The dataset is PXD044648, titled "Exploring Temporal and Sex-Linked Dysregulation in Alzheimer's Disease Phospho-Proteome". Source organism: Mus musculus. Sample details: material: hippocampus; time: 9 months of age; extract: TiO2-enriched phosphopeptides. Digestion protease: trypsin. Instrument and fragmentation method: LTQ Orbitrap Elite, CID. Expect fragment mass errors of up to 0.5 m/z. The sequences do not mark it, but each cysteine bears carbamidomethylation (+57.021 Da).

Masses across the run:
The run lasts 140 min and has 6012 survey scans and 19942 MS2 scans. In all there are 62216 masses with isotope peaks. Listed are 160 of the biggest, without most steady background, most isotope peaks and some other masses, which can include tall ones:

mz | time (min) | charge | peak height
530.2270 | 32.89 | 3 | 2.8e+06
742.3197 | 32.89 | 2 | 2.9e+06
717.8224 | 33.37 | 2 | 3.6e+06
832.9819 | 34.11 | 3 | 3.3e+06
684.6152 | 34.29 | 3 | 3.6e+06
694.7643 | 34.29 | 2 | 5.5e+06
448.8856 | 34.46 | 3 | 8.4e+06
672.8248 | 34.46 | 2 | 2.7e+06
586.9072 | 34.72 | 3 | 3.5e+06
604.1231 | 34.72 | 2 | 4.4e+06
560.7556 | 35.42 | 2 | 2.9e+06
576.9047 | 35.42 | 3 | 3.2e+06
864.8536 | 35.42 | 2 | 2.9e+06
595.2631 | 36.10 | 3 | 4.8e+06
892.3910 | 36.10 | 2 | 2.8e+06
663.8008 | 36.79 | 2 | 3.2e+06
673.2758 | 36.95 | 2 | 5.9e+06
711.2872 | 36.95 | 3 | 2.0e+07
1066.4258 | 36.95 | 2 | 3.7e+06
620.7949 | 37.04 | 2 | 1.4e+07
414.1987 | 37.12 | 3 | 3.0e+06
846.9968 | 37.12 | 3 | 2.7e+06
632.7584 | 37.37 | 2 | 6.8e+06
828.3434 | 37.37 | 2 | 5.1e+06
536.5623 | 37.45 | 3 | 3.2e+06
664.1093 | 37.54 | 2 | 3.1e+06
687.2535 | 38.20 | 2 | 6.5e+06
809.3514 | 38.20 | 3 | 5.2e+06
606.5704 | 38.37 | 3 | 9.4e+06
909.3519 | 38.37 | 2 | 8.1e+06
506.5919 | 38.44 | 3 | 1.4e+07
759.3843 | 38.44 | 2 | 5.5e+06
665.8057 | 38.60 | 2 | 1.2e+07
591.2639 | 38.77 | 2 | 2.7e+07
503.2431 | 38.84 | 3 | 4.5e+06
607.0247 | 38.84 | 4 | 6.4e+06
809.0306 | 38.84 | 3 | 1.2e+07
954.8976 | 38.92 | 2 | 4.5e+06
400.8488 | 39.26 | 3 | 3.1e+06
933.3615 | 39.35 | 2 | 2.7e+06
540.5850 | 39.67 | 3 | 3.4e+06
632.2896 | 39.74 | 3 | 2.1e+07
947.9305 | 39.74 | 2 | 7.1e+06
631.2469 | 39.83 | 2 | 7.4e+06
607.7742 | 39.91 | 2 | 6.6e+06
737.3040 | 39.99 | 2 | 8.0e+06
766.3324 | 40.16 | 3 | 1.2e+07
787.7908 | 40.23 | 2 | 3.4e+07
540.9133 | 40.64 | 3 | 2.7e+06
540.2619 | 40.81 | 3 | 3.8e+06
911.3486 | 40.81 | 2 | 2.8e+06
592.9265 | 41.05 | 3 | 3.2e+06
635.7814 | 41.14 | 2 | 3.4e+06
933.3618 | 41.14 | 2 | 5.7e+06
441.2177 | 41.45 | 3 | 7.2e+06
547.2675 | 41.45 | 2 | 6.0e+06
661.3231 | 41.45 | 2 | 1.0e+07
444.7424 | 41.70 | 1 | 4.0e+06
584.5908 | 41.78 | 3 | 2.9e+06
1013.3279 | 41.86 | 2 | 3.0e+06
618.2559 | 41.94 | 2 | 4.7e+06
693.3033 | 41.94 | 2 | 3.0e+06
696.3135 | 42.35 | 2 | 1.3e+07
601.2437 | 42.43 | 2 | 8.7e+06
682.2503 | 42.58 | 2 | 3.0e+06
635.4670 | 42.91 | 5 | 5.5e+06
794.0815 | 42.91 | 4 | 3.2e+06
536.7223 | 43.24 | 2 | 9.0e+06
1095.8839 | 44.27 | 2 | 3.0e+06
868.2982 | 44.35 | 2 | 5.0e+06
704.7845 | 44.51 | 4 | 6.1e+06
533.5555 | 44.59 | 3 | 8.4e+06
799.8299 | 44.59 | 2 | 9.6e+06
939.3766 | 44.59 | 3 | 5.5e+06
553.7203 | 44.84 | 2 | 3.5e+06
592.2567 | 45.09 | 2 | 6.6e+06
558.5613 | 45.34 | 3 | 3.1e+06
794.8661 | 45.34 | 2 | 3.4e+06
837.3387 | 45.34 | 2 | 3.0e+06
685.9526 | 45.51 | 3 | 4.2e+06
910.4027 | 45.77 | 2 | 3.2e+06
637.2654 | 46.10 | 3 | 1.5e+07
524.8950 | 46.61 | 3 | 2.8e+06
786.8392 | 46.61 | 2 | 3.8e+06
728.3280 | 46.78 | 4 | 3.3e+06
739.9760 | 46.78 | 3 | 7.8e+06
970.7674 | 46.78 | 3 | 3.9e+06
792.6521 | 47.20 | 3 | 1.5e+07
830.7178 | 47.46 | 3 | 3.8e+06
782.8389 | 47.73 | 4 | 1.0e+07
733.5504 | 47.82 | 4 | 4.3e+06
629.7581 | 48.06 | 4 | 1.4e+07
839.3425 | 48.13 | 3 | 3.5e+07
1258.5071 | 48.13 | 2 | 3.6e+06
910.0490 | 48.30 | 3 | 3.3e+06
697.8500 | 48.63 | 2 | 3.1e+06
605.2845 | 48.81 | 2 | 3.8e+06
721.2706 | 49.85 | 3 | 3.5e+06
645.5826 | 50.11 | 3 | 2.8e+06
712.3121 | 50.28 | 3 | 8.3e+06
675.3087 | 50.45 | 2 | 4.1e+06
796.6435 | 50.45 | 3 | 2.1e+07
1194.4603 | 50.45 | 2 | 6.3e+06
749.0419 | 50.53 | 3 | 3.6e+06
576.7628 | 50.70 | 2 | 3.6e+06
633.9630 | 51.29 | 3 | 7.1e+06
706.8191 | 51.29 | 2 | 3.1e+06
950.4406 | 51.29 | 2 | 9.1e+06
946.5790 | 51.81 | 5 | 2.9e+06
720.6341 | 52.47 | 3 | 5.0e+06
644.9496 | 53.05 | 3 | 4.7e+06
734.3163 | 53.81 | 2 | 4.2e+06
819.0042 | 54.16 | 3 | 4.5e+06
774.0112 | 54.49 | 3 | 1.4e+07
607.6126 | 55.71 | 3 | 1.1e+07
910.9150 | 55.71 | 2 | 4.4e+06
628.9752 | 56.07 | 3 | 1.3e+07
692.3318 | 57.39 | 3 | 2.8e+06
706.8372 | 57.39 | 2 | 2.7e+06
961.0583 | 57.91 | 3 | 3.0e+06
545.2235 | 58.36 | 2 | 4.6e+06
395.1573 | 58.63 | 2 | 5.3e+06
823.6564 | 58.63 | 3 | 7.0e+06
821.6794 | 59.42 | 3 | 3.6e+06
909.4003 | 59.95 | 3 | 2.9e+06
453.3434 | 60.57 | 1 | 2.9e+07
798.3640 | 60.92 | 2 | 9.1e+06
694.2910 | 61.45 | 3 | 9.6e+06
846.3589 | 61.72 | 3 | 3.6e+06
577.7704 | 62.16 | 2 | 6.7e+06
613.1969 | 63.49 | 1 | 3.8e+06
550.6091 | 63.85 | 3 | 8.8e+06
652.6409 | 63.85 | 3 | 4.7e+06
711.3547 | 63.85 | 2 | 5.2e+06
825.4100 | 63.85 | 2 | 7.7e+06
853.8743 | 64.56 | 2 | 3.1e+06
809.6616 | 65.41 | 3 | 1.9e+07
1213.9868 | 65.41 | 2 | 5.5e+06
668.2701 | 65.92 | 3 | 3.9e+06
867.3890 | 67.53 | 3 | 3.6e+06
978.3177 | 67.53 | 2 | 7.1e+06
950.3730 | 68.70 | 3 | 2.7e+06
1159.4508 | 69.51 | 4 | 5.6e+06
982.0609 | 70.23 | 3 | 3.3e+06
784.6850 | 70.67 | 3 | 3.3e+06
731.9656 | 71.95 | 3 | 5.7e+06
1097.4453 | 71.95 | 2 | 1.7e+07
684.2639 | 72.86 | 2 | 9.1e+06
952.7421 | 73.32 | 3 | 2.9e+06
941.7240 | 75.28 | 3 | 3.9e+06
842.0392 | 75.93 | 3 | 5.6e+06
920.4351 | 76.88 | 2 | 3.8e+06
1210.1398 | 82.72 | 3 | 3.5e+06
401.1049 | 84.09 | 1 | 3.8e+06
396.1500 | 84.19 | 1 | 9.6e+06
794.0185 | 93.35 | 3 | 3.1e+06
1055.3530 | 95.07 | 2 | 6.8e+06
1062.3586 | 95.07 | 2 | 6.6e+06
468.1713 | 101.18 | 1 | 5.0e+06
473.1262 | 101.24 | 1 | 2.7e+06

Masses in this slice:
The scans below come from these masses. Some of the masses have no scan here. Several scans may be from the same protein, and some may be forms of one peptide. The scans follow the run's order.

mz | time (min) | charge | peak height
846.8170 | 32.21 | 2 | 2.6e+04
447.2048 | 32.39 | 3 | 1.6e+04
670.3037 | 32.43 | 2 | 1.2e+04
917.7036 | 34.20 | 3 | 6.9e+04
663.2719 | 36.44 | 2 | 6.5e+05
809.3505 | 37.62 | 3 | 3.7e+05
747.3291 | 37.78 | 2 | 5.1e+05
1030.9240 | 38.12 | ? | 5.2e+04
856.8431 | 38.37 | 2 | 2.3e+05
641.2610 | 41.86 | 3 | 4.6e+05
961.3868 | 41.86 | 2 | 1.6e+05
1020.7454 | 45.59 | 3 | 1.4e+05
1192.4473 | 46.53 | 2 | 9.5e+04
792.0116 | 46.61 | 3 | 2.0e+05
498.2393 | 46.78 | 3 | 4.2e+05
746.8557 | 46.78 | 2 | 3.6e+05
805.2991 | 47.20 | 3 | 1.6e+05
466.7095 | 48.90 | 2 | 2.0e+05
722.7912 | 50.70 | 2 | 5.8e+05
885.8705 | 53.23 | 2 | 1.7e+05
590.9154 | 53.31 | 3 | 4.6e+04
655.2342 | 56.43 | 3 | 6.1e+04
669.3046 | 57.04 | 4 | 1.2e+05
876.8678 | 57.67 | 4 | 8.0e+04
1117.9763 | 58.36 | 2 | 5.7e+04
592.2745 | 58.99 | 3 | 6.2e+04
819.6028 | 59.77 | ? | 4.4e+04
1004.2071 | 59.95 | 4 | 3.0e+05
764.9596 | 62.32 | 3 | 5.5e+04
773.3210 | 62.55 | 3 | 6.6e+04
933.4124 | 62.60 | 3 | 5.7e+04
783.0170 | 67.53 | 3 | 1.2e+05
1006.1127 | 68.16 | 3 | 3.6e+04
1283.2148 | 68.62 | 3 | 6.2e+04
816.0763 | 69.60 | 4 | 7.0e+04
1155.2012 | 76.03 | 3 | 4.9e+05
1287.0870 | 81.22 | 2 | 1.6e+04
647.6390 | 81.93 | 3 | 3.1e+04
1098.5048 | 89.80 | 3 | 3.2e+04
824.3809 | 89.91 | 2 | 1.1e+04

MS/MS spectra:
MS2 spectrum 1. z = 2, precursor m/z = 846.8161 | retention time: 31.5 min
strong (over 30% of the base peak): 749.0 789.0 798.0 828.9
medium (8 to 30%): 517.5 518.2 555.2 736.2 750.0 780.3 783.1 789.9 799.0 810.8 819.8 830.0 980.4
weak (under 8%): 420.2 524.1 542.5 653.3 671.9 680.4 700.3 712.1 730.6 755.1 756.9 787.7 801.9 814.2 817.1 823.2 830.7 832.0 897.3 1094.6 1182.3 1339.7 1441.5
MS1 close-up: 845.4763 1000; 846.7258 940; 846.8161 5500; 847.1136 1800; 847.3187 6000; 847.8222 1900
Annotation:
y4: 420.2
y5: 517.5
y12: 1339.7
b7: 700.3
y6-18: 680.4
y10-98(2+): 542.5
y13-98(2+): 671.9
b9-98: 897.3
precursor-98(2+): 798.0
Peptide candidates:
- HDTSASTQS(ph)T(ph)PASSR (prob. 0.45)
- HDTSAS(ph)TQST(ph)PASSR (prob. 0.10)
- HDTS(ph)ASTQST(ph)PASSR (prob. 0.10)
- HDTSAST(ph)QST(ph)PASSR (prob. 0.10)

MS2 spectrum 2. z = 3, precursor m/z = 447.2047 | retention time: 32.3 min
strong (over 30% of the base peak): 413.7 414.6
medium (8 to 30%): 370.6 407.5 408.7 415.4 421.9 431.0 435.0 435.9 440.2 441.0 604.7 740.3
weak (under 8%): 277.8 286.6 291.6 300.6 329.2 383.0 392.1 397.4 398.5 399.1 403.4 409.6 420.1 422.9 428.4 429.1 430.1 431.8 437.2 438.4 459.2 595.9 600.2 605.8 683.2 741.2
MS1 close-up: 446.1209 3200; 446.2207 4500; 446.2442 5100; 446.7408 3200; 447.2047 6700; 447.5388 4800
Annotation:
y4: 459.2
y6: 683.2
y7: 740.3
y7(2+): 370.6
y8(2+): 420.1
b5: 600.2
b6(2+): 329.2
b8-98(2+): 392.1
y7 iso1: 741.2
Peptide candidates:
- QRESVGGS(ph)PQSK (prob. 0.98)

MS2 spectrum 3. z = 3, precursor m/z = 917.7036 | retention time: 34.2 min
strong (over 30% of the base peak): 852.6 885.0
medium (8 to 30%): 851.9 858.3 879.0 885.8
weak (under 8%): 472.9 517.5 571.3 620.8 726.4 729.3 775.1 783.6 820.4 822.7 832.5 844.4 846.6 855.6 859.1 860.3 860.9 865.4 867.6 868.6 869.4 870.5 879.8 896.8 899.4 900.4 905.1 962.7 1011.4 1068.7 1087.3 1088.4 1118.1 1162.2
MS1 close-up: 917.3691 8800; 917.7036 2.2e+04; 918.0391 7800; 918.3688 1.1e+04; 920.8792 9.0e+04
Annotation: -
Peptide candidates: unidentified

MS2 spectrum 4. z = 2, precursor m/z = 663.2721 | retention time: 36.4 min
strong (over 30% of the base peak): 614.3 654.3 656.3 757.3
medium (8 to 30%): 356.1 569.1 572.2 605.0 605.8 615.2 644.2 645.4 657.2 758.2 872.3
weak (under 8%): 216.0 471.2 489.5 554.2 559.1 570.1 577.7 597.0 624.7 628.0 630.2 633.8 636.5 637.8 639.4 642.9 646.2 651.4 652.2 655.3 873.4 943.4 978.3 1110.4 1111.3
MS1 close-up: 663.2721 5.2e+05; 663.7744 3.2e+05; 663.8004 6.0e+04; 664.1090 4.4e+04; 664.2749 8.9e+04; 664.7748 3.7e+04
Annotation:
y5: 559.1
y6: 656.3
y7: 757.3
y8: 872.3
y9: 943.4
y10: 1110.4
b2: 216.0
b5: 569.1
b4-98: 356.1
b5-98: 471.2
b6-98: 572.2
b6-18: 652.2
precursor-98(2+): 614.3
precursor-18(2+): 654.3
b5 iso1: 570.1
y6 iso1: 657.2
y7 iso1: 758.2
y8 iso1: 873.4
y10 iso1: 1111.3
Peptide candidates:
- SQS(ph)ADTPGPTER (prob. 0.80)
- S(ph)QSADTPGPTER (prob. 0.15)

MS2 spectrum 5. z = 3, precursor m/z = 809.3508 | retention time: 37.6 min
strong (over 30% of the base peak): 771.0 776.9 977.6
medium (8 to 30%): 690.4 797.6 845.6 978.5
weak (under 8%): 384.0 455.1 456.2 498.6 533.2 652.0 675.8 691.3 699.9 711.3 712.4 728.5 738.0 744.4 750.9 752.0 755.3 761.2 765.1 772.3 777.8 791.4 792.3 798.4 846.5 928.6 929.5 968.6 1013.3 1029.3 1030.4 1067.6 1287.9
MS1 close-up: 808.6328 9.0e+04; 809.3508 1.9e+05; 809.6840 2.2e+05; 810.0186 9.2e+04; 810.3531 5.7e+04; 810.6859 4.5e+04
Annotation:
y4: 533.2
y12(2+): 690.4
y15(2+): 845.6
y17(2+): 977.6
y18(2+): 1013.3
y17-98(2+): 928.6
precursor-98(3+): 776.9
Peptide candidates:
- ENSAAPS(ph)PGRPQSAS(ph)PAKEEQK (prob. 0.85)

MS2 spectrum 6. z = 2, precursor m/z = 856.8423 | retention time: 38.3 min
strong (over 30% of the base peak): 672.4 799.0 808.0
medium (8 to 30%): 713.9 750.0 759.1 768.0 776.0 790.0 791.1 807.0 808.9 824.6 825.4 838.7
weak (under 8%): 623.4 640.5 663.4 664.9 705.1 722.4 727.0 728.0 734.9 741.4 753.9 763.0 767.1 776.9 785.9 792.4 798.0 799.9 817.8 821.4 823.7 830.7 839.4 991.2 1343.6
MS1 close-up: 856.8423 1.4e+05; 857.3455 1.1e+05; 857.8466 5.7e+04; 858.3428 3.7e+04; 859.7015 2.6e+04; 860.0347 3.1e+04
Annotation:
y8: 824.6
y9: 991.2
y12: 1343.6
y12(2+): 672.4
y13(2+): 763.0
b6: 722.4
y12-98(2+): 623.4
y13-98(2+): 713.9
b14-98(2+): 734.9
precursor-98(2+): 808.0
y8 iso1: 825.4
Peptide candidates:
- TST(ph)PVRS(ph)PGGSTMM(ox)K (prob. 0.80)
- TST(ph)PVRSPGGS(ph)TMM(ox)K (prob. 0.10)
- TST(ph)PVRSPGGST(ph)MM(ox)K (prob. 0.05)

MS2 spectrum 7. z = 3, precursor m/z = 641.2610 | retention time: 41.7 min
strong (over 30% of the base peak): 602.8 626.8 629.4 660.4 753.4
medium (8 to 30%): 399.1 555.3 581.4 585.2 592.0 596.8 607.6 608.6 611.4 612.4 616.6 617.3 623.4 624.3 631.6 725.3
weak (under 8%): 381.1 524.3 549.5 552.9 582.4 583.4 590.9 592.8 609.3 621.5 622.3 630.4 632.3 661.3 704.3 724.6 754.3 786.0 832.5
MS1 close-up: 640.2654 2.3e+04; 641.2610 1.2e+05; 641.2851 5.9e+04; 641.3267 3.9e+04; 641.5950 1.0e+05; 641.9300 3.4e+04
Annotation:
y8(2+): 524.3
y9(2+): 552.9
y10(2+): 581.4
y11(2+): 616.6
y12(2+): 660.4
y14(2+): 753.4
y16(2+): 832.5
y16(3+): 555.3
y12-98(2+): 611.4
y14-98(2+): 704.3
b4-18: 399.1
b6-18: 585.2
b13-18(2+): 596.8
Peptide candidates:
- EEGTGESAGGS(ph)PARS(ph)LTR (prob. 0.55)
- EEGTGESAGGS(ph)PARSLT(ph)R (prob. 0.25)
- EEGTGESAGGSPARS(ph)LT(ph)R (prob. 0.05)

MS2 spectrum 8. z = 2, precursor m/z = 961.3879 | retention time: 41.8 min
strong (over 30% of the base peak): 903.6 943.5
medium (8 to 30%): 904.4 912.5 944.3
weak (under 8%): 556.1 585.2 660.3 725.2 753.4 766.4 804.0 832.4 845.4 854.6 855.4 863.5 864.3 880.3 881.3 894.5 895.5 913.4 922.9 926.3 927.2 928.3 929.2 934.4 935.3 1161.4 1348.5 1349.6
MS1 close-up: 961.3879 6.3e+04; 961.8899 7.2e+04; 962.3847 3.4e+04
Annotation:
y4: 556.1
y7: 880.3
y16(2+): 832.4
y7-17: 863.5
b14-18: 1348.5
precursor-98(2+): 912.5
y7 iso1: 881.3
Peptide candidates:
- EEGTGESAGGS(ph)PARS(ph)LTR (prob. 0.45)
- EEGTGESAGGS(ph)PARSLT(ph)R (prob. 0.20)
- EEGTGES(ph)AGGSPARS(ph)LTR (prob. 0.10)
- EEGTGES(ph)AGGSPARSLT(ph)R (prob. 0.05)

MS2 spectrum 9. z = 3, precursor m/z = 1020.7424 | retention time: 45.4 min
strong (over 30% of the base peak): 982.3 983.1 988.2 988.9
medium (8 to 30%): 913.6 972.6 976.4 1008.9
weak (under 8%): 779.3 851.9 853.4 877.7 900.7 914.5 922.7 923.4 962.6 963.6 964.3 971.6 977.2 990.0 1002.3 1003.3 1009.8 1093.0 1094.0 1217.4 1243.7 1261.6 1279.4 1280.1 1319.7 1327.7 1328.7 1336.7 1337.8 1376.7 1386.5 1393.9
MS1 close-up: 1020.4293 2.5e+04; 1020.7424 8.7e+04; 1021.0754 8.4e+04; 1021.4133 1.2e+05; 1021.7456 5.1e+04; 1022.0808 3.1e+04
Annotation:
y7: 779.3
y11: 1217.4
b10: 1261.6
b15-18(2+): 913.6
b23-98(2+): 1336.7
a8: 976.4
precursor-98(3+): 988.2
Peptide candidates:
- EEEDKEDEEKPKIEDVGS(ph)DEEDDSGK (prob. 0.70)
- EEEDKEDEEKPKIEDVGSDEEDDS(ph)GK (prob. 0.15)

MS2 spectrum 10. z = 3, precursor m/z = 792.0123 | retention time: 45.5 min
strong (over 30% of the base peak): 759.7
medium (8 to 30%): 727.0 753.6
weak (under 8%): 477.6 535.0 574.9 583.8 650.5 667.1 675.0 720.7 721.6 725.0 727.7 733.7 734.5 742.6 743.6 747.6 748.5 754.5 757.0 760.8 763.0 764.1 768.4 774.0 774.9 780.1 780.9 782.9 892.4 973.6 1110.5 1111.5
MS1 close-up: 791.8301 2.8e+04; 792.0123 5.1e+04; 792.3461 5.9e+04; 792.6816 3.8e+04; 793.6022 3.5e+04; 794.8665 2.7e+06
Annotation:
y11(2+): 583.8
b10-98: 1110.5
b14-98(2+): 733.7
precursor-98(3+): 759.7
b10-98 iso1: 1111.5
Peptide candidates:
- SPERTEEVLS(ph)PDGSPSKS(ph)PSK (prob. 0.30)
- S(ph)PERTEEVLSPDGSPSKS(ph)PSK (prob. 0.15)
- SPERTEEVLS(ph)PDGS(ph)PSKSPSK (prob. 0.10)
- S(ph)PERTEEVLSPDGS(ph)PSKSPSK (prob. 0.10)

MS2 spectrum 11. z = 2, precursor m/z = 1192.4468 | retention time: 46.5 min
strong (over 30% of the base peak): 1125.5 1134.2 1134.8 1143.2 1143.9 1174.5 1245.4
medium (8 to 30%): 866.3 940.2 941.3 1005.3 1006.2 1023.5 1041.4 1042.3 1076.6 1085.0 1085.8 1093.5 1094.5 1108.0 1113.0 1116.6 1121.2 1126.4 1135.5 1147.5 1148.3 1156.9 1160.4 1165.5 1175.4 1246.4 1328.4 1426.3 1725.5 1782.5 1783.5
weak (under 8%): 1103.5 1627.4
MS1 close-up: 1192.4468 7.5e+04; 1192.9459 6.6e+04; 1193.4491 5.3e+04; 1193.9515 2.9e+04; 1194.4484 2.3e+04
Annotation:
y7: 866.3
y10: 1245.4
y11: 1426.3
y14: 1725.5
y15: 1782.5
y10-98: 1147.5
y11-98: 1328.4
y14-98: 1627.4
b9-18: 940.2
b10-98: 1041.4
b10-18: 1121.2
precursor-98(2+): 1143.2
b10-98 iso1: 1042.3
y10 iso1: 1246.4
y15 iso1: 1783.5
Peptide candidates:
- EENQTGPTTT(ph)PS(ph)DTQDLDM(ox)K (prob. 0.60)
- EENQTGPTTT(ph)PSDT(ph)QDLDM(ox)K (prob. 0.15)

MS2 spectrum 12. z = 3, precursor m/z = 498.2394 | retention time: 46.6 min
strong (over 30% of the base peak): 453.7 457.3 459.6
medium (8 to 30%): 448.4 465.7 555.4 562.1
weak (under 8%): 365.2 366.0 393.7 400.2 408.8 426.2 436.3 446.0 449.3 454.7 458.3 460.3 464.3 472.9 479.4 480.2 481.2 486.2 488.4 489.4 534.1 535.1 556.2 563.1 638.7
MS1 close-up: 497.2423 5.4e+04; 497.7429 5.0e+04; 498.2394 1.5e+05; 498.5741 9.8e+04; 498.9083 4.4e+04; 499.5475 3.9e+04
Annotation:
y8(2+): 457.3
y10(2+): 555.4
y8-18(2+): 448.4
b5-18: 562.1
precursor-98(3+): 465.7
b5-18 iso1: 563.1
Peptide candidates:
- ESS(ph)PVPSPTLDRK (prob. 0.85)
- ES(ph)SPVPSPTLDRK (prob. 0.10)

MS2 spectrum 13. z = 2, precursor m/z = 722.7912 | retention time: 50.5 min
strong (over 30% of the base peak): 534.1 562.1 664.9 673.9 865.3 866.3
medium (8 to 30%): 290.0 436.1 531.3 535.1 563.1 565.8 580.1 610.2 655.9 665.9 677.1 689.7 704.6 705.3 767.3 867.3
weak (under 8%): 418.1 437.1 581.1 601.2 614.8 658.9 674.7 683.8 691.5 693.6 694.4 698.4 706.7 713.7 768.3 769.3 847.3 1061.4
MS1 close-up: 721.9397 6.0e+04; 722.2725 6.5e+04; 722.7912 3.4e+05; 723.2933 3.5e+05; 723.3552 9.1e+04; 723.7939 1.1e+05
Annotation:
y2: 290.0
y5: 601.2
y7: 865.3
y9: 1061.4
y9(2+): 531.3
y10(2+): 614.8
b5: 580.1
b6: 677.1
y7-98: 767.3
y7-18: 847.3
y10-98(2+): 565.8
b5-18: 562.1
precursor-98(2+): 673.9
precursor-18(2+): 713.7
b5-18 iso1: 563.1
y7 iso1: 866.3
Peptide candidates:
- ESS(ph)PVPS(ph)PTLDR (prob. 0.95)

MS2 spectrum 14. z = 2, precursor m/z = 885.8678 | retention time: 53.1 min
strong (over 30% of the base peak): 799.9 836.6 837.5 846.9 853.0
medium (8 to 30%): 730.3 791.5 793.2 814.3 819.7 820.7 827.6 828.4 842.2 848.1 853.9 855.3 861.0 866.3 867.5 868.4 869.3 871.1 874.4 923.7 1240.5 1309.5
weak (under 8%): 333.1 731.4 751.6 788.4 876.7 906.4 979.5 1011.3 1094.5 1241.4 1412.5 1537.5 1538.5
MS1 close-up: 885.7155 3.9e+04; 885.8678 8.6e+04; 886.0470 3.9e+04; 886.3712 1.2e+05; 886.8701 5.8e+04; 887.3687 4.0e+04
Annotation:
y3: 333.1
y7: 730.3
y9: 1011.3
y12: 1240.5
y14: 1412.5
y15(2+): 799.9
b9: 874.4
b15: 1537.5
precursor-98(2+): 836.6
precursor-18(2+): 876.7
y7 iso1: 731.4
b15 iso1: 1538.5
Peptide candidates:
- ATWGDGGDNS(ph)PSNVVSK (prob. 0.98)

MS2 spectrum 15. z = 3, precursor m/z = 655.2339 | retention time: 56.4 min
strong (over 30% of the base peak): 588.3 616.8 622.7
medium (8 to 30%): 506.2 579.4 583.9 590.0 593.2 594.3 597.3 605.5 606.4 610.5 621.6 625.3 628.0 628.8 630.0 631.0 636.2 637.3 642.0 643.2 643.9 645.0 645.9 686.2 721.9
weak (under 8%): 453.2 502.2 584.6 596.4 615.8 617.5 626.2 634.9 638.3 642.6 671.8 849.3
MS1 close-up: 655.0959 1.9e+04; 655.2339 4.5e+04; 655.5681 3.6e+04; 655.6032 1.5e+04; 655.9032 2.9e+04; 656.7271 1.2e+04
Annotation: -
Peptide candidates: no peptide assigned

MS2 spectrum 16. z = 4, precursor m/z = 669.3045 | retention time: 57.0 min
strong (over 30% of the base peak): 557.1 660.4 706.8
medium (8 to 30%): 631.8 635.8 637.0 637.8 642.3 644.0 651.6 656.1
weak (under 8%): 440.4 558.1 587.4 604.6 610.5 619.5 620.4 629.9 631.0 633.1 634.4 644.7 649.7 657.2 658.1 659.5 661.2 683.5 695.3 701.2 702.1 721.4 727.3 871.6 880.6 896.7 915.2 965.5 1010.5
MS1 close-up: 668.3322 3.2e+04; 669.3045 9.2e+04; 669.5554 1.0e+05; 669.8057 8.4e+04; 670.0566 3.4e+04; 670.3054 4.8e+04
Annotation:
y5: 557.1
y6: 656.1
y7: 727.3
b18(3+): 706.8
y5 iso1: 558.1
y6 iso1: 657.2
Peptide candidates:
- HIKEEPLS(ph)EEEPCTSTAVPSPEK (prob. 0.60)
- HIKEEPLSEEEPCT(ph)STAVPSPEK (prob. 0.10)
- HIKEEPLSEEEPCTS(ph)TAVPSPEK (prob. 0.10)

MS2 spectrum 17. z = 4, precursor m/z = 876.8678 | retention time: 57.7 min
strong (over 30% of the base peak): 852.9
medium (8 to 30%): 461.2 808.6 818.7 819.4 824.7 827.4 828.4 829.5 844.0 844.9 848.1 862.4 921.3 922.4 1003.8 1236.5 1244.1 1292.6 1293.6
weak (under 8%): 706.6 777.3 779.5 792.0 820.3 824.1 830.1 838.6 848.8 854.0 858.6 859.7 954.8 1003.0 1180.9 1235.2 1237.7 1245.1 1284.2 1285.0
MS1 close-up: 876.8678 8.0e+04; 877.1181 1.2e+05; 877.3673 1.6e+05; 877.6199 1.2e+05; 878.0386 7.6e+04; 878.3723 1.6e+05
Annotation:
y8: 921.3
y8(2+): 461.2
y15(2+): 824.7
b23(2+): 1292.6
precursor-98(4+): 852.9
y8 iso1: 922.4
Peptide candidates:
- VS(ph)EEAESQQWDTSKGDQVSQNGLPAEQGS(ph)PR (prob. 0.20)
- VSEEAES(ph)QQWDTSKGDQVSQNGLPAEQGS(ph)PR (prob. 0.15)
- VSEEAESQQWDTSKGDQVS(ph)QNGLPAEQGS(ph)PR (prob. 0.15)
- VSEEAESQQWDTS(ph)KGDQVSQNGLPAEQGS(ph)PR (prob. 0.05)

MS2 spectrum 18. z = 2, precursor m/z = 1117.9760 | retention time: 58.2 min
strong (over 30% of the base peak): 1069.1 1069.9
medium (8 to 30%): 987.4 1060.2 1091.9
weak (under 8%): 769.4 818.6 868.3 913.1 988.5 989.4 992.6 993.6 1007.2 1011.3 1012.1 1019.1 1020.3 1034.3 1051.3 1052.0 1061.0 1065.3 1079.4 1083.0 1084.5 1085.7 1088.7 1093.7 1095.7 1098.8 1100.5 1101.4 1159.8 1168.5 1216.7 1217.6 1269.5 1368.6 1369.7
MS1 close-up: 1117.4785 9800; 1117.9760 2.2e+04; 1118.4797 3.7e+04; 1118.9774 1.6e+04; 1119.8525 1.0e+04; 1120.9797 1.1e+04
Annotation:
y9: 987.4
y10: 1168.5
y11: 1269.5
y12: 1368.6
b8-98: 769.4
b9-98: 868.3
precursor-98(2+): 1069.1
y9 iso1: 988.5
Peptide candidates:
- (ac)-S(ph)SDTSPAVVTT(ph)PPPPSMPHK (prob. 0.25)
- (ac)-SSDTS(ph)PAVVTT(ph)PPPPSMPHK (prob. 0.25)
- (ac)-SS(ph)DTSPAVVTT(ph)PPPPSMPHK (prob. 0.15)

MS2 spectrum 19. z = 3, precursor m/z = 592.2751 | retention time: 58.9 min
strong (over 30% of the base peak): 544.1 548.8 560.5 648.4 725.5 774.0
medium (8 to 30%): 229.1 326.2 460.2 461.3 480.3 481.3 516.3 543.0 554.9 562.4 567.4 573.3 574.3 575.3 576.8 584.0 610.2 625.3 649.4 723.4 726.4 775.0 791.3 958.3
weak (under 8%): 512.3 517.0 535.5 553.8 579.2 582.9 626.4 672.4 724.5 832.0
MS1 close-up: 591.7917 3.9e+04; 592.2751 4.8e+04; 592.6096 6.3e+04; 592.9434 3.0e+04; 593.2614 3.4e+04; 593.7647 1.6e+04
Annotation:
y2: 229.1
y3: 326.2
y5: 480.3
b9(2+): 562.4
b11(2+): 648.4
b13(2+): 725.5
b14(2+): 774.0
b15(3+): 548.8
y8-17: 791.3
y11-98(2+): 560.5
b14(3+) or b15-98(3+): 516.3
y5 iso1: 481.3
Peptide candidates:
- RGSQES(ph)ELRGDPGPPL (prob. 0.55)
- RGS(ph)QESELRGDPGPPL (prob. 0.40)

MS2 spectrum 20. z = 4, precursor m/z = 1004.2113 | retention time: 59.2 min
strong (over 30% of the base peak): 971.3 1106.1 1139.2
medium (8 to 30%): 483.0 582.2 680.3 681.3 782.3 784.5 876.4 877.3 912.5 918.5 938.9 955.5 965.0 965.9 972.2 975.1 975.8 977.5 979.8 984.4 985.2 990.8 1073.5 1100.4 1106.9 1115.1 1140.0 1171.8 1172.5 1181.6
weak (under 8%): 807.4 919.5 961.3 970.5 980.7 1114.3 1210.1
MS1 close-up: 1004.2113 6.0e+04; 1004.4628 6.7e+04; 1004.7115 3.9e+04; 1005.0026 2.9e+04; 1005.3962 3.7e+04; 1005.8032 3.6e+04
Annotation:
y9: 876.4
y10: 977.5
y15(2+): 784.5
y22(2+): 1181.6
y23(2+): 1210.1
y23(3+): 807.4
y32(3+): 1106.1
y33(3+): 1139.2
b6-17: 582.2
b7-18: 680.3
precursor-98(4+): 979.8
y9 iso1: 877.3
Peptide candidates:
- QENGAVVPLQAGDGEEGPAPQPHS(ph)PPS(ph)TKTPPANGAPPR selected as M+1 (prob. 0.40)
- QENGAVVPLQAGDGEEGPAPQPHS(ph)PPSTKT(ph)PPANGAPPR selected as M+1 (prob. 0.20)
- QENGAVVPLQAGDGEEGPAPQPHS(ph)PPST(ph)KTPPANGAPPR selected as M+1 (prob. 0.20)

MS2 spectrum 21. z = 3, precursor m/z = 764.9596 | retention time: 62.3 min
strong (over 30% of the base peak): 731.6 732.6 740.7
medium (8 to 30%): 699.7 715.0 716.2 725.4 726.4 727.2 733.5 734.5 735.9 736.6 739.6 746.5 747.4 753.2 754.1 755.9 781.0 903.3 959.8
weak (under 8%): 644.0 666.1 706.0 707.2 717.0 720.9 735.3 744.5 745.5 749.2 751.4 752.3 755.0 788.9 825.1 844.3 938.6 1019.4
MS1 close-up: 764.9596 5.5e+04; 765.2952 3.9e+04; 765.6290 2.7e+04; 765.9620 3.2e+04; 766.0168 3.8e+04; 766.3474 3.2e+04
Annotation:
y8: 844.3
y14(2+): 781.0
y16(2+): 903.3
b11(2+): 644.0
b12(2+): 725.4
precursor-98(3+): 732.6
Peptide candidates:
- KNDMDEPPPFDYGS(ph)GDEDGK (prob. 0.90)

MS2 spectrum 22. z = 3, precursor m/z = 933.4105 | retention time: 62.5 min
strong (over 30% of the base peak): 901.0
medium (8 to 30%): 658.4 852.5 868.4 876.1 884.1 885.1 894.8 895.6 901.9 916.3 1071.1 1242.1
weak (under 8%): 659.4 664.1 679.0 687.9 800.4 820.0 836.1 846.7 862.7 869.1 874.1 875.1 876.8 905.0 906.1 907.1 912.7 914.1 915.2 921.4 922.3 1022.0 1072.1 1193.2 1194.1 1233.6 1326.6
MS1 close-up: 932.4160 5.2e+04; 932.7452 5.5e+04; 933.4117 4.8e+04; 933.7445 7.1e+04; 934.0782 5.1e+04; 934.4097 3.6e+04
Annotation:
y6: 658.4
y14: 1326.6
y18(2+): 884.1
y24(3+): 852.5
b21(2+): 1071.1
b24(2+): 1233.6
y8-18: 868.4
b13-98(2+): 687.9
b16-98(2+): 800.4
b17-98(2+): 836.1
b21-98(2+): 1022.0
precursor-98(3+): 901.0
y6 iso1: 659.4
Peptide candidates:
- TAAPS(ph)PDRRDSAS(ph)PGAASGLDPLDSAR (prob. 0.55)
- TAAPSPDRRDS(ph)AS(ph)PGAASGLDPLDSAR (prob. 0.10)
- T(ph)AAPSPDRRDSAS(ph)PGAASGLDPLDSAR (prob. 0.10)
- TAAPS(ph)PDRRDS(ph)ASPGAASGLDPLDSAR (prob. 0.10)

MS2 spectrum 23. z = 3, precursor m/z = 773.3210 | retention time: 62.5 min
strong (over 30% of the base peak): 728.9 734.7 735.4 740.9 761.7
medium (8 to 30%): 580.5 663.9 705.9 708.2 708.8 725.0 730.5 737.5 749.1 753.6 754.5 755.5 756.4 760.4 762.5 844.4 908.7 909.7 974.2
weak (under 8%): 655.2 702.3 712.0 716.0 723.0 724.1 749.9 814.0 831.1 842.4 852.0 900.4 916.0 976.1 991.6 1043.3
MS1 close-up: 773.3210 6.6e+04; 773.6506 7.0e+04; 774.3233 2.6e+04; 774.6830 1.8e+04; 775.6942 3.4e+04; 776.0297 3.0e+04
Annotation:
y6: 730.5
y7: 844.4
y8: 991.6
y11(2+): 663.9
b13(2+): 852.0
b11-18(2+): 728.9
y10(2+) or b8(2+): 580.5
precursor-98(3+): 740.9
Peptide candidates:
- ETRHS(ph)WDS(ph)PAFNNDVVQR (prob. 0.55)
- ET(ph)RHSWDS(ph)PAFNNDVVQR (prob. 0.25)

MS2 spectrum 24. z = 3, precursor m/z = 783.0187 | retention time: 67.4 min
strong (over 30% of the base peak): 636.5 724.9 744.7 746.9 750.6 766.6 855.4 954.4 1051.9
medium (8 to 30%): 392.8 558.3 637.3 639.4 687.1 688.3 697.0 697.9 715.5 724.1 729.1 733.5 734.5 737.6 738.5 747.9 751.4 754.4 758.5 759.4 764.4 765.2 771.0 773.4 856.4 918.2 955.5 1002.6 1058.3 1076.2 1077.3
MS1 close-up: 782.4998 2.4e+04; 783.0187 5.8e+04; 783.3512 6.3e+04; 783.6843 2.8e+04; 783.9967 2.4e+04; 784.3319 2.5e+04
Annotation:
y5: 558.3
y7(2+): 392.8
y8: 855.4
y9: 954.4
y12(2+): 636.5
y14(2+): 715.5
b6: 687.1
b8: 918.2
b10: 1076.2
b14(2+): 746.9
b10-18: 1058.3
b13-18(2+): 688.3
b14-98(2+): 697.9
b15-98(2+): 733.5
b15-18(2+): 773.4
b21-98(2+): 1051.9
precursor-98(3+): 750.6
y8 iso1: 856.4
y9 iso1: 955.5
b10 iso1: 1077.3
Peptide candidates:
- GDVM(ox)S(ph)TACGTPGYVAPEVLAQK (prob. 0.60)
- GDVM(ox)ST(ph)ACGTPGYVAPEVLAQK (prob. 0.30)

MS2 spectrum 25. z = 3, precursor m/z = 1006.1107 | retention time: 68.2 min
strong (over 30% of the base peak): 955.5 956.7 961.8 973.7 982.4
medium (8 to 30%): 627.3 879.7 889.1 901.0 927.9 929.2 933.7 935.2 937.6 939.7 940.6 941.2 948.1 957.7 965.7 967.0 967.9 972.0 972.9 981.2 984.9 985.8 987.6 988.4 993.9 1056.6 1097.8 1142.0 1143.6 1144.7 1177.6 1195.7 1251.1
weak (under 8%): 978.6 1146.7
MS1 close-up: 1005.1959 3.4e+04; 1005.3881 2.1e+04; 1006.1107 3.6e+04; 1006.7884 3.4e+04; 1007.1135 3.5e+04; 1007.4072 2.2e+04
Annotation:
y8: 955.5
y9: 1056.6
y10: 1143.6
y17(2+): 935.2
y21(2+): 1195.7
y25(3+): 933.7
b6: 627.3
b17(2+): 937.6
y21-98(2+): 1146.7
b18-18(2+): 972.0
b19-98(2+): 982.4
precursor-98(3+): 973.7
y10 iso1: 1144.7
Peptide candidates:
- M(ox)APTPIPTRS(ph)PSDSS(ph)TASTPIAEQIER (prob. 0.15)
- M(ox)APTPIPTRS(ph)PSDS(ph)STASTPIAEQIER (prob. 0.15)
- M(ox)APTPIPTRS(ph)PS(ph)DSSTASTPIAEQIER (prob. 0.10)
- M(ox)APTPIPT(ph)RS(ph)PSDSSTASTPIAEQIER (prob. 0.10)

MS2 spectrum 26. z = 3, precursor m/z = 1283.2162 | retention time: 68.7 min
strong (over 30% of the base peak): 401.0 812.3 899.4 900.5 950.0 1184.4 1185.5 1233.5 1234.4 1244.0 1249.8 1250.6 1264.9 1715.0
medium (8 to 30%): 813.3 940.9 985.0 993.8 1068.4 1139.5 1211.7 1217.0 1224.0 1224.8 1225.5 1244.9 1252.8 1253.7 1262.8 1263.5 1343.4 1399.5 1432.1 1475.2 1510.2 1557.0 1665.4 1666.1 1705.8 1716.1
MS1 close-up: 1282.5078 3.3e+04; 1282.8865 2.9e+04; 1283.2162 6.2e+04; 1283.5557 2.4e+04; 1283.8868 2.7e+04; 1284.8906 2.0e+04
Annotation:
y3: 401.0
y7: 812.3
y8: 899.4
y12: 1343.4
y16(2+): 900.5
y17(2+): 950.0
y18(2+): 993.8
y23(2+): 1263.5
b23(2+): 1252.8
y17-18(2+): 940.9
b22-98(2+): 1139.5
y18-17(2+) or y18-18(2+): 985.0
precursor-98(3+): 1250.6
y7 iso1: 813.3
Peptide candidates:
- QQGLDDAEQGS(ph)LS(ph)DDAASVSQIQSQTQSPQSVPER selected as M+1 (prob. 0.40)
- QQGLDDAEQGSLS(ph)DDAAS(ph)VSQIQSQTQSPQSVPER selected as M+1 (prob. 0.20)
- QQGLDDAEQGSLS(ph)DDAASVS(ph)QIQSQTQSPQSVPER selected as M+1 (prob. 0.05)
- QQGLDDAEQGS(ph)LSDDAAS(ph)VSQIQSQTQSPQSVPER selected as M+1 (prob. 0.05)

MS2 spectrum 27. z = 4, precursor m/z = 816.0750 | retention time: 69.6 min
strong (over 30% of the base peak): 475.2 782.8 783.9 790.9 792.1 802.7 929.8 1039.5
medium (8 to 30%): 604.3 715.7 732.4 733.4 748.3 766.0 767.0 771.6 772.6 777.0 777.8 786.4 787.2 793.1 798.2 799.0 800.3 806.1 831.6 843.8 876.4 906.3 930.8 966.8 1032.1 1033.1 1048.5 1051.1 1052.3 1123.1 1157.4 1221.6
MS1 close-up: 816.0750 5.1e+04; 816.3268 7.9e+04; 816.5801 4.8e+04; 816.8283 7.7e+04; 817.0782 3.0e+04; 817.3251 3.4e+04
Annotation:
y4: 475.2
y5: 604.3
y6: 733.4
b14(2+): 790.9
b18(2+): 1048.5
b20(2+): 1157.4
b21(2+): 1221.6
b15-98(2+): 806.1
b18-18(2+): 1039.5
Peptide candidates:
- EGTQQASEGYFS(ph)QSQEEEFAQSEEPCAK (prob. 0.45)
- EGTQQASEGYFSQS(ph)QEEEFAQSEEPCAK (prob. 0.20)
- EGTQQAS(ph)EGYFSQSQEEEFAQSEEPCAK (prob. 0.10)
- EGTQQASEGY(ph)FSQSQEEEFAQSEEPCAK (prob. 0.05)

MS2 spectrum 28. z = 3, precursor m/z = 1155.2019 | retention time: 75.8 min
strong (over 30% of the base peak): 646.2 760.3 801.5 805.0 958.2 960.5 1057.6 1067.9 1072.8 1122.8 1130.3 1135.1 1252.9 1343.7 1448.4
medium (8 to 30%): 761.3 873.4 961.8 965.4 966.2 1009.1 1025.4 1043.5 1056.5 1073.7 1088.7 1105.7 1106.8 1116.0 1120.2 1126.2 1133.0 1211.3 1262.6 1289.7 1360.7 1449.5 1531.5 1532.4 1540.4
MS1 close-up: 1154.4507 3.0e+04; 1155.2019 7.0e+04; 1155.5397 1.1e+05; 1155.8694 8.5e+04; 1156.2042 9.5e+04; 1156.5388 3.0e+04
Annotation:
y6: 646.2
y7: 760.3
y8: 873.4
y9: 960.5
y12: 1289.7
y13: 1360.7
y18(2+): 958.2
y22(2+): 1211.3
y28(2+): 1540.4
b10: 1043.5
b23(2+): 1252.9
y10-17: 1056.5
b10-18: 1025.4
b25-18(2+) or y13-17: 1343.7
precursor-98(3+): 1122.8
y7 iso1: 761.3
Peptide candidates:
- AELAPETTETPVET(ph)PETVQATDLSLNPEEGSK (prob. 0.50)
- AELAPETTET(ph)PVETPETVQATDLSLNPEEGSK (prob. 0.20)
- AELAPETT(ph)ETPVETPETVQATDLSLNPEEGSK (prob. 0.10)
- AELAPET(ph)TETPVETPETVQATDLSLNPEEGSK (prob. 0.10)

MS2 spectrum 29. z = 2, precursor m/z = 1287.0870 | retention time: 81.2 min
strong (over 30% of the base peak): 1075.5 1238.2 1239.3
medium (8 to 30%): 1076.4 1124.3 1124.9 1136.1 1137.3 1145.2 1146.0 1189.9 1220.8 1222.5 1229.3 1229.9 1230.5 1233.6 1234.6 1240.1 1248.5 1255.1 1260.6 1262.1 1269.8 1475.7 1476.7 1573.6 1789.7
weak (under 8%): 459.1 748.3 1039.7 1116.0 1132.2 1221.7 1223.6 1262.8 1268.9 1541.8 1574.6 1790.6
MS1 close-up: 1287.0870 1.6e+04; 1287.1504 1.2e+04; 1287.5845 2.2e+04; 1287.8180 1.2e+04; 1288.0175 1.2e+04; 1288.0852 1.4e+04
Annotation:
y6: 748.3
y13: 1476.7
y14: 1573.6
y16: 1789.7
y20(2+): 1124.9
y22(2+): 1230.5
y14-98: 1475.7
y20-98(2+): 1075.5
y21-98(2+): 1132.2
b21-98(2+): 1145.2
precursor-98(2+): 1238.2
y14 iso1: 1574.6
y16 iso1: 1790.6
Peptide candidates:
- LVLPMDDSEPALNSLDDTRHS(ph)PA (prob. 0.80)
- LVLPMDDSEPALNSLDDT(ph)RHSPA (prob. 0.05)
- LVLPMDDSEPALNS(ph)LDDTRHSPA (prob. 0.05)

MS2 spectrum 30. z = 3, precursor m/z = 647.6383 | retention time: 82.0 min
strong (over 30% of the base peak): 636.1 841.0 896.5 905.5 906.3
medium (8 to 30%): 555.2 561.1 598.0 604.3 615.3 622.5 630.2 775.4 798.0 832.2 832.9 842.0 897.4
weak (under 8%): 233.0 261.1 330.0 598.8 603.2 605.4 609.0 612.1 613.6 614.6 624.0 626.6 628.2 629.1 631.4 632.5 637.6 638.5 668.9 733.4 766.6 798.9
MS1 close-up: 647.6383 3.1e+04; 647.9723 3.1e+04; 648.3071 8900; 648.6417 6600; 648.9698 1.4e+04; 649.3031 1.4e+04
Annotation:
y14(2+): 841.0
b2: 261.1
b10(2+): 604.3
b11(2+): 668.9
b12(2+): 733.4
b13(2+): 798.0
b15(2+): 905.5
b10-98(2+): 555.2
b15-18(2+): 896.5
a2: 233.0
precursor-98(3+): 615.3
Peptide candidates:
- FIPGLNRS(ph)LEEEESQL (prob. 0.99)

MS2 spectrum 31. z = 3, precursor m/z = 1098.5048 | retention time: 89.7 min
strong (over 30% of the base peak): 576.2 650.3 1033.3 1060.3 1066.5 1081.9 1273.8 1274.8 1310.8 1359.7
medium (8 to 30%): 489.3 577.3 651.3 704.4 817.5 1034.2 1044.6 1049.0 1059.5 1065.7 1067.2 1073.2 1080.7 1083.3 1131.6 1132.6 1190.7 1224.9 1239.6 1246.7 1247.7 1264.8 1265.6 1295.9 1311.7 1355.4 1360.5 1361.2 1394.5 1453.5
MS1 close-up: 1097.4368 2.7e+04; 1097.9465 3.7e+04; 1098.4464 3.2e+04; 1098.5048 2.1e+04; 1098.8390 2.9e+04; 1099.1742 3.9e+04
Annotation:
y5: 489.3
y6: 576.2
y7: 704.4
y8: 817.5
y10: 1044.6
y11: 1131.6
b21(2+): 1081.9
b25(2+): 1295.9
b26(2+): 1359.7
b7-18: 650.3
b21-98(2+): 1033.3
b21-18(2+): 1073.2
b25-98(2+): 1246.7
b26-98(2+): 1310.8
y6 iso1: 577.3
b7-18 iso1: 651.3
Peptide candidates:
- HSVTAATPPPS(ph)PTSGES(ph)GDLLSNLLQSPSSAK (prob. 0.15)
- HSVTAATPPPS(ph)PTS(ph)GESGDLLSNLLQSPSSAK (prob. 0.10)
- HSVTAAT(ph)PPPS(ph)PTSGESGDLLSNLLQSPSSAK (prob. 0.10)

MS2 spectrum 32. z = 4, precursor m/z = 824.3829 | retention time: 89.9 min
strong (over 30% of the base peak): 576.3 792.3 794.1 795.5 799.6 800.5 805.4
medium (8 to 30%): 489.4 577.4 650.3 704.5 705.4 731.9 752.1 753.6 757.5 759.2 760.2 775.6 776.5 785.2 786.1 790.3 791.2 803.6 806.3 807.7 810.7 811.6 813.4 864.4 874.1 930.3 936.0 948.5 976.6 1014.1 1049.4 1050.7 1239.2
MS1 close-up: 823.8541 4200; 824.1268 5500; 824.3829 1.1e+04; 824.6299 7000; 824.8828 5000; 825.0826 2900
Annotation:
y5: 489.4
y6: 576.3
y7: 704.5
b24(2+): 1239.2
b7-98: 650.3
b20-98(2+): 976.6
precursor-98(4+): 799.6
Peptide candidates:
- HSVTAAT(ph)PPPS(ph)PTSGESGDLLSNLLQSPSSAK selected as M+1 (prob. 0.15)
- HSVTAAT(ph)PPPSPTSGESGDLLS(ph)NLLQSPSSAK selected as M+1 (prob. 0.10)
- HSVTAATPPPS(ph)PTSGESGDLLS(ph)NLLQSPSSAK selected as M+1 (prob. 0.10)
- HS(ph)VTAATPPPS(ph)PTSGESGDLLSNLLQSPSSAK selected as M+1 (prob. 0.05)

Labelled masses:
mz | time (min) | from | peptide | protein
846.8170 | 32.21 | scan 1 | HDTSASTQS(ph)T(ph)PASSR (only a guess) | Sptbn1, if the peptide is right
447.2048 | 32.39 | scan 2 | QRESVGGS(ph)PQSK | Dmtn
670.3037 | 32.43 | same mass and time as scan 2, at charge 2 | QRESVGGS(ph)PQSK | Dmtn
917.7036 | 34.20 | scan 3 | unlabelled | -
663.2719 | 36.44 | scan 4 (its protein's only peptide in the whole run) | SQS(ph)ADTPGPTER (site uncertain) | Homer3 (rests on one peptide)
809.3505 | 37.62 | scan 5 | ENSAAPS(ph)PGRPQSAS(ph)PAKEEQK | Palm
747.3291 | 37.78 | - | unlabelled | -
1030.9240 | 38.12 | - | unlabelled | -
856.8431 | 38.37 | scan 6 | TST(ph)PVRS(ph)PGGSTMM(ox)K (site uncertain) | Palm
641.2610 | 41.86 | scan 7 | EEGTGESAGGS(ph)PARS(ph)LTR (site uncertain) | Snph
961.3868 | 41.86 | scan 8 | EEGTGESAGGS(ph)PARS(ph)LTR (site uncertain) | Snph
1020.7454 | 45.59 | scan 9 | EEEDKEDEEKPKIEDVGS(ph)DEEDDSGK (site uncertain) | Hsp90ab1
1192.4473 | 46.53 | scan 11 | EENQTGPTTT(ph)PS(ph)DTQDLDM(ox)K (uncertain) | Palm, if the peptide is right
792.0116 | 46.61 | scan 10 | SPERTEEVLS(ph)PDGSPSKS(ph)PSK (only a guess) | Add3, if the peptide is right
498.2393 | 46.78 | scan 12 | ESS(ph)PVPSPTLDRK (site uncertain) | Sptbn1
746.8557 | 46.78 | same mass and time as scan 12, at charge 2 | ESS(ph)PVPSPTLDRK (site uncertain) | Sptbn1
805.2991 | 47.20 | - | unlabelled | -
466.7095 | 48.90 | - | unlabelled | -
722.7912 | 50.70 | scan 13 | ESS(ph)PVPS(ph)PTLDR | Sptbn1
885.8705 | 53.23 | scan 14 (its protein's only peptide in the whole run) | ATWGDGGDNS(ph)PSNVVSK | Snap23 (rests on one peptide)
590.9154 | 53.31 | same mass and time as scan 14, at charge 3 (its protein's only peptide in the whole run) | ATWGDGGDNS(ph)PSNVVSK | Snap23 (rests on one peptide)
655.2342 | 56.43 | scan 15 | unlabelled | -
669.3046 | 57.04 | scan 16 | HIKEEPLS(ph)EEEPCTSTAVPSPEK (site uncertain) | Nop58
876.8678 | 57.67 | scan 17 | VS(ph)EEAESQQWDTSKGDQVSQNGLPAEQGS(ph)PR (only a guess) | Sptbn1, if the peptide is right
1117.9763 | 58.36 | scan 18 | (ac)-S(ph)SDTSPAVVTT(ph)PPPPSMPHK (only a guess) | Add3, if the peptide is right
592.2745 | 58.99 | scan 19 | RGSQES(ph)ELRGDPGPPL (site uncertain) | Camk1d
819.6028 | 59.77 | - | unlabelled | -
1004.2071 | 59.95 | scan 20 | QENGAVVPLQAGDGEEGPAPQPHS(ph)PPS(ph)TKTPPANGAPPR selected as M+1 (only a guess) | Prrt2, if the peptide is right
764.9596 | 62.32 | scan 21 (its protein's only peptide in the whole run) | KNDMDEPPPFDYGS(ph)GDEDGK | Chd5 (rests on one peptide)
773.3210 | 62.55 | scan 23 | ETRHS(ph)WDS(ph)PAFNNDVVQR (site uncertain) | Iqsec2
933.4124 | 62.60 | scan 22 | TAAPS(ph)PDRRDSAS(ph)PGAASGLDPLDSAR (site uncertain) | Hcn2
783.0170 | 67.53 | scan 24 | GDVM(ox)S(ph)TACGTPGYVAPEVLAQK (site uncertain) | Camk1d
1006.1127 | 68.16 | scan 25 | M(ox)APTPIPTRS(ph)PSDSS(ph)TASTPIAEQIER (only a guess) | Dbn1, if the peptide is right
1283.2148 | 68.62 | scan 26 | QQGLDDAEQGS(ph)LS(ph)DDAASVSQIQSQTQSPQSVPER selected as M+1 (only a guess) | Add3, if the peptide is right
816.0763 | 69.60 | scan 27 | EGTQQASEGYFS(ph)QSQEEEFAQSEEPCAK (only a guess) | a variant or close relative of Dbn1, if the peptide is right
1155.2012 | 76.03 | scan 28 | AELAPETTETPVET(ph)PETVQATDLSLNPEEGSK (site uncertain) | Prrt2
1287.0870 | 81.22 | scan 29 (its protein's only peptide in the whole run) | LVLPMDDSEPALNSLDDTRHS(ph)PA (site uncertain) | Slc9a6 (rests on one peptide)
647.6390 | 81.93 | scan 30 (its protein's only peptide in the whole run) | FIPGLNRS(ph)LEEEESQL | Tamalin (rests on one peptide)
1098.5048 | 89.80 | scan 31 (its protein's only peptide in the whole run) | HSVTAATPPPS(ph)PTSGES(ph)GDLLSNLLQSPSSAK (only a guess) | Xpo6, if the peptide is right (rests on one peptide)
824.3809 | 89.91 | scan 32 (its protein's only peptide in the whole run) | HSVTAAT(ph)PPPS(ph)PTSGESGDLLSNLLQSPSSAK selected as M+1 (only a guess) | Xpo6, if the peptide is right (rests on one peptide)

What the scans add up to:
- Scans 5 and 6: 2 peptides of Paralemmin-1 (Palm, Q9Z0P4). These scans cover residues 110-131 and 151-165 of its 383 residues. Scan 11 may belong here too.
- Scans 12 and 13: 2 peptides of Spectrin beta chain, non-erythrocytic 1 (Sptbn1, Q62261). These scans cover residues 2162-2174 of its 2363 residues. Scans 1 and 17 may belong here too.
- Scans 19 and 24: 2 peptides of calcium/calmodulin-dependent protein kinase (Camk1d, Q3UH04). These scans cover residues 175-196 and 347-362 of its 362 residues.